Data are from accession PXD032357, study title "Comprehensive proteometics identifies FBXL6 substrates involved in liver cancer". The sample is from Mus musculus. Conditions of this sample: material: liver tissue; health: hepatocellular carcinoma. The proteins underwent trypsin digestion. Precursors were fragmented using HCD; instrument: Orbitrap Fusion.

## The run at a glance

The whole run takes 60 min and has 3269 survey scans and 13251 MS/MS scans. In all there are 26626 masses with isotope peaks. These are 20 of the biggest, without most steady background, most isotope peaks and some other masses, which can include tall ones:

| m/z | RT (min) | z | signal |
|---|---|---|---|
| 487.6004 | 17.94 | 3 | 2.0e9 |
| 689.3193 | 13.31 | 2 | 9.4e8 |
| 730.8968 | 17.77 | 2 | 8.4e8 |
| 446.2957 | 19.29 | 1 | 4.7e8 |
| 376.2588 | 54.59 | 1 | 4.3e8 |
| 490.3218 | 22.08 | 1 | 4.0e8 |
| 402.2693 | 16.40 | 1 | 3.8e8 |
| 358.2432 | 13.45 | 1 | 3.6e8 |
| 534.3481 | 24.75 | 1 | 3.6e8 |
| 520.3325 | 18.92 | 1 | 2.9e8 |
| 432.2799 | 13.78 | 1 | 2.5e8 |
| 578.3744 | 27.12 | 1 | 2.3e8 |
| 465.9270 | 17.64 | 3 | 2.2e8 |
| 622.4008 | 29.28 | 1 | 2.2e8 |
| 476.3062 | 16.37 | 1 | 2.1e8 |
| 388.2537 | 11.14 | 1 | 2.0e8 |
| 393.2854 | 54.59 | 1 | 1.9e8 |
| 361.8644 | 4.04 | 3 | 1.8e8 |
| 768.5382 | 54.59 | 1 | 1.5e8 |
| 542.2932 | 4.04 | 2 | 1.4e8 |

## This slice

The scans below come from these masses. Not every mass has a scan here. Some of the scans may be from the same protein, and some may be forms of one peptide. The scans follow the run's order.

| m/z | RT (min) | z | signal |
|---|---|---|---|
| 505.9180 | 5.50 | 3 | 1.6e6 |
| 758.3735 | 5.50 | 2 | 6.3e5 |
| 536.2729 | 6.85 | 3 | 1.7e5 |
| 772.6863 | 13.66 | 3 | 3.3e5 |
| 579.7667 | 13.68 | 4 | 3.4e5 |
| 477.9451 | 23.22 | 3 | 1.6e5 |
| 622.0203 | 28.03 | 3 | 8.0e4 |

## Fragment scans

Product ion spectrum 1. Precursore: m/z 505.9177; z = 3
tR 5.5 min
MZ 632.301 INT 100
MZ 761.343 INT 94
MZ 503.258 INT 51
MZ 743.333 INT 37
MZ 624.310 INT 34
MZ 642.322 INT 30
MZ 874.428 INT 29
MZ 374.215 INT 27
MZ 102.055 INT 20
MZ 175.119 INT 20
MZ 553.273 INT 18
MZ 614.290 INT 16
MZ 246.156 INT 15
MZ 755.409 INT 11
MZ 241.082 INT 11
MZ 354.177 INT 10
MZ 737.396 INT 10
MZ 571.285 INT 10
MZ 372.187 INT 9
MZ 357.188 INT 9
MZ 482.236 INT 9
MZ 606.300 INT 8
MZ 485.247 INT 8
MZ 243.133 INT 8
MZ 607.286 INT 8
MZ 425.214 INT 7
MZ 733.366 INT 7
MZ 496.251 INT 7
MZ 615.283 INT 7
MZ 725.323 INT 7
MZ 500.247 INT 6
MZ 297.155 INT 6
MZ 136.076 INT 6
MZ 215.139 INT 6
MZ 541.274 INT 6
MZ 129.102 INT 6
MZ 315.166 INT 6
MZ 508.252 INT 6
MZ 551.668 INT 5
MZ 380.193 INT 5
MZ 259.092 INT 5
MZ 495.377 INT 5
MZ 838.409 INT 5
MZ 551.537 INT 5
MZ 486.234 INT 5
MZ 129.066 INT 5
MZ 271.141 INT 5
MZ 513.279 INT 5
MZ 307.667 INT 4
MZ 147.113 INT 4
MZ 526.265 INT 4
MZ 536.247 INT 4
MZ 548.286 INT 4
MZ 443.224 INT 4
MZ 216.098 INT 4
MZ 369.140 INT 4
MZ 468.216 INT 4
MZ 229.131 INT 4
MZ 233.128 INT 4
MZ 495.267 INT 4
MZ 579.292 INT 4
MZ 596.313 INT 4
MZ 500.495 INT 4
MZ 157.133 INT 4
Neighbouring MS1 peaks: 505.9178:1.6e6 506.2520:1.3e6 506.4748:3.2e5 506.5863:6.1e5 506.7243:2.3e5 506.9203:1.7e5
Matches:
* EK[+114.0429]QAALEEEQAR	0.99
Peak annotations: 632.30 (y5), 761.34 (y6), 503.26 (y4), 743.33 (y6-H2O), 624.31 (b5-H2O), 642.32 (b5), 874.43 (y7), 374.22 (y3), 102.06 (a1), 175.12 (y1), 553.27 (b4-H2O), 614.29 (y5-H2O), 246.16 (y2), 755.41 (b6), 241.08 (EE-H2O internal), 354.18 (b2-H2O), 737.40 (b6-H2O), 571.29 (b4), 372.19 (b2), 357.19 (y3-NH3), 482.24 (b3-H2O), 485.25 (y4-H2O), 243.13 (LE internal), 500.25 (b3), 215.14 (LE-CO internal), 259.09 (EE internal), 486.23 (y4-NH3), 271.14 (QAA internal), 513.28 (K[+114.0429]QAA internal), 229.13 (y2-NH3)

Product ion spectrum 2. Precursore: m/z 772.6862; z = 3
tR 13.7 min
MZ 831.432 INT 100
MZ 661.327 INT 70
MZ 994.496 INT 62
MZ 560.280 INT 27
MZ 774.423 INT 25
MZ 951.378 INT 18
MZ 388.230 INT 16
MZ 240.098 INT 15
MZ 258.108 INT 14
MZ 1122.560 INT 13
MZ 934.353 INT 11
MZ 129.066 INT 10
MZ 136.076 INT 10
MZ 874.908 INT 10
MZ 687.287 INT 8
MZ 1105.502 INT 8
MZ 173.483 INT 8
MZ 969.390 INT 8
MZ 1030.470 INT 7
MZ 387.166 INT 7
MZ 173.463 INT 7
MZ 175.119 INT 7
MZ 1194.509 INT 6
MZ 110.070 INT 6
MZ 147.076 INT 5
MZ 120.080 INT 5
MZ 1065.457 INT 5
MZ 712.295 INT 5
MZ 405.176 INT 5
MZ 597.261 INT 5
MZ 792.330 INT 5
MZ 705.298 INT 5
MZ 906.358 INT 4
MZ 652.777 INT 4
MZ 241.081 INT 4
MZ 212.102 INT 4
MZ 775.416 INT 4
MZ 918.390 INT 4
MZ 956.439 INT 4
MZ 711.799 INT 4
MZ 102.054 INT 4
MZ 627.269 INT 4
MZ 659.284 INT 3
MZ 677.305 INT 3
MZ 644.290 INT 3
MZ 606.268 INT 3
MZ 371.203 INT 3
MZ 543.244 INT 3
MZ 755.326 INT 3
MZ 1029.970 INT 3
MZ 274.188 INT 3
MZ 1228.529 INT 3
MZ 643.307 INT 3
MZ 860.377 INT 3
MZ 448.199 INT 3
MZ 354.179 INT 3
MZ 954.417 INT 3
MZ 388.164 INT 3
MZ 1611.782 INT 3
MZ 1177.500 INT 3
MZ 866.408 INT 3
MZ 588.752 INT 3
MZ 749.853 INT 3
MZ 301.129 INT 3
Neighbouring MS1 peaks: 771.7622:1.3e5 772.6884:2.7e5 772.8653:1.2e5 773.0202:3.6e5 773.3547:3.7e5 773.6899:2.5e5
Matches:
* EQFYHSC[+57.0215]K[+114.0429]QYGITGDNVR	0.99
Peak annotations: 831.43 (y8), 661.33 (y6), 994.50 (y9), 560.28 (y5), 388.23 (y3), 240.10 (b2-H2O), 258.11 (b2), 1122.56 (y10), 934.35 (b7-H2O), 136.08 (Y immonium), 874.91 (y14++), 687.29 (b5-H2O), 1030.47 (y16++ iso1), 387.17 (b3-H2O), 175.12 (y1), 1194.51 (b8), 110.07 (H immonium), 120.08 (F immonium), 405.18 (b3), 792.33 (b6), 705.30 (b5), 652.78 (b9-H2O++), 241.08 (b2-NH3), 956.44 (y15++), 102.05 (a1), 627.27 (HSC[+57.0215]K[+114.0429] internal), 677.31 (a5), 371.20 (y3-NH3), 543.24 (y5-NH3), 1029.97 (y16++), 274.19 (y2), 643.31 (y6-H2O), 448.20 (FYH internal), 388.16 (YHS internal), 866.41 (y14-NH3++), 588.75 (b8-H2O++), 301.13 (YH internal)

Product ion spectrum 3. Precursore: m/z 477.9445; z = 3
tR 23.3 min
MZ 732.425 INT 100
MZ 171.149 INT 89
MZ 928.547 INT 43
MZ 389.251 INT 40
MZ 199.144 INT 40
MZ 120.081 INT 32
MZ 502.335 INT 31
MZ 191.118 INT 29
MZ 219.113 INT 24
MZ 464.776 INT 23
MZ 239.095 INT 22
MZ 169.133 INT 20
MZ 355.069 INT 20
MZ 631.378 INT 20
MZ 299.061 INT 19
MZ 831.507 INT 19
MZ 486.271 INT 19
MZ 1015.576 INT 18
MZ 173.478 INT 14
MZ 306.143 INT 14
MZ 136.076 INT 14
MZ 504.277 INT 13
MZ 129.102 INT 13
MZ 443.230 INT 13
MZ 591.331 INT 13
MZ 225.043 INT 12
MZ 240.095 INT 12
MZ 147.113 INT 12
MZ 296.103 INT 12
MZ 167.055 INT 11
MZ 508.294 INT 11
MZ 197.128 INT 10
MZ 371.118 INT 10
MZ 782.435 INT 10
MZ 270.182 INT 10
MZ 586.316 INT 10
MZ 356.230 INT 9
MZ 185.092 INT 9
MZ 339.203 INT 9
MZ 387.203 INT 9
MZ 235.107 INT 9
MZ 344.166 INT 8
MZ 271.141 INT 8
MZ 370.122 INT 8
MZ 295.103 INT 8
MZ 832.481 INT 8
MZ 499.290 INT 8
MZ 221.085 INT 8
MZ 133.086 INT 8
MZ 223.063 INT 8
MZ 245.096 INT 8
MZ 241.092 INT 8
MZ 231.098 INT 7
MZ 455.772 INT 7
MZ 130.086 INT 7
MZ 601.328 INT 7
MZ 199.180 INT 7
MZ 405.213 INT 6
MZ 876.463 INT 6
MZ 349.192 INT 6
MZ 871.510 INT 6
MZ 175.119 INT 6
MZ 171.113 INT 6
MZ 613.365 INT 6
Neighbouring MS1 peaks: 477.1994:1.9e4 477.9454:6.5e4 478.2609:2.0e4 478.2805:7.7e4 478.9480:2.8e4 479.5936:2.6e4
Matches:
* VVAFSPVTELK[+114.0429]K	0.99
Peak annotations: 732.43 (y5), 171.15 (a2), 928.55 (y7), 389.25 (y2), 199.14 (b2), 120.08 (F immonium), 502.34 (y3), 191.12 (AF-CO internal), 219.11 (AF internal), 464.78 (y7++), 169.13 (PV-CO internal), 631.38 (y4), 486.27 (b5-H2O), 1015.58 (y8), 306.14 (AFS internal), 504.28 (b5), 129.10 (y1-H2O), 147.11 (y1), 508.29 (y8++), 197.13 (PV internal), 270.18 (b3), 586.32 (TELK[+114.0429] internal), 356.23 (LK[+114.0429] internal), 185.09 (SP internal), 235.11 (FS internal), 499.29 (y8-H2O++), 231.10 (TE internal), 455.77 (y7-H2O++), 130.09 (y1-NH3), 601.33 (b6), 405.21 (VAFS internal), 171.11 (VA internal), 613.37 (y4-H2O)

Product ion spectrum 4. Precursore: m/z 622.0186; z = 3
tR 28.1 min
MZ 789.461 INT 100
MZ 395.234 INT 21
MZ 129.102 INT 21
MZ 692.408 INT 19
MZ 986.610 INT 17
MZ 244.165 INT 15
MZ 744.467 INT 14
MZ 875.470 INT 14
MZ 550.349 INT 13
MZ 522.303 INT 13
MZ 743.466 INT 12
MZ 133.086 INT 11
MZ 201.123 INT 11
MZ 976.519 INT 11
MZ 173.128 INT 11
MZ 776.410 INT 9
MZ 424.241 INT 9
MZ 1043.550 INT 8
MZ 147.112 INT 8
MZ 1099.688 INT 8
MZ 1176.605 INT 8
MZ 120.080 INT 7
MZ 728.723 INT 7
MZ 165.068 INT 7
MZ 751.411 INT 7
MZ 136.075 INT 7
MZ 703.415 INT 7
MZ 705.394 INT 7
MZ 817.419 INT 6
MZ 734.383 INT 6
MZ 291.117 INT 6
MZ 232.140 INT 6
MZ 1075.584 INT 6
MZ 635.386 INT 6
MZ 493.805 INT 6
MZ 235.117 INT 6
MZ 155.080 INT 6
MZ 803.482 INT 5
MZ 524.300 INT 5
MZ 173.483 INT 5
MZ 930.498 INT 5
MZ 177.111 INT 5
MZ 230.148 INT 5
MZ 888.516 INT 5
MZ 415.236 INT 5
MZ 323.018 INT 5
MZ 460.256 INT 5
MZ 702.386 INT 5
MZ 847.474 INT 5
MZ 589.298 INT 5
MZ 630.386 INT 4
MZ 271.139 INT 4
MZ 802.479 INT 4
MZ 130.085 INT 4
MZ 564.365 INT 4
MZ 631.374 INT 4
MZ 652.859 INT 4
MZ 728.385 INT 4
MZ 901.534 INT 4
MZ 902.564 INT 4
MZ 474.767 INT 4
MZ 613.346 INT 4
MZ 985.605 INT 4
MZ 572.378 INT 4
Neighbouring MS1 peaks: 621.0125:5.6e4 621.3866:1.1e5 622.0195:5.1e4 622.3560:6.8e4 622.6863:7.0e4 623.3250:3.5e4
Matches:
* VTPHGLEK[+114.0429]VPGIFISR	0.90
Peak annotations: 789.46 (y7), 395.23 (y7++), 692.41 (y6), 522.30 (y4), 201.12 (b2), 976.52 (b8), 173.13 (a2), 120.08 (F immonium), 734.38 (b7), 1075.58 (b9), 635.39 (y5), 415.24 (PGIF internal)

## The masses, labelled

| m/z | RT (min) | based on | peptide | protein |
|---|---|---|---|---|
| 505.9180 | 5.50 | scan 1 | EK[+114.0429]QAALEEEQAR | Picalm |
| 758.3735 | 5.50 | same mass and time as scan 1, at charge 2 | EK[+114.0429]QAALEEEQAR | Picalm |
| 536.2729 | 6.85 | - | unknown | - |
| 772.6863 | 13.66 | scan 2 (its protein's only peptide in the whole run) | EQFYHSC[+57.0215]K[+114.0429]QYGITGDNVR | Cdk5rap3 (rests on one peptide) |
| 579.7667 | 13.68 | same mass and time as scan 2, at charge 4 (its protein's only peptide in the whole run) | EQFYHSC[+57.0215]K[+114.0429]QYGITGDNVR | Cdk5rap3 (rests on one peptide) |
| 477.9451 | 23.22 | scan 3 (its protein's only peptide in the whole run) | VVAFSPVTELK[+114.0429]K | Pfkl (rests on one peptide) |
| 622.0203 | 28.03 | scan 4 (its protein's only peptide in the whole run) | VTPHGLEK[+114.0429]VPGIFISR | Pard6b (or a close relative) (rests on one peptide) |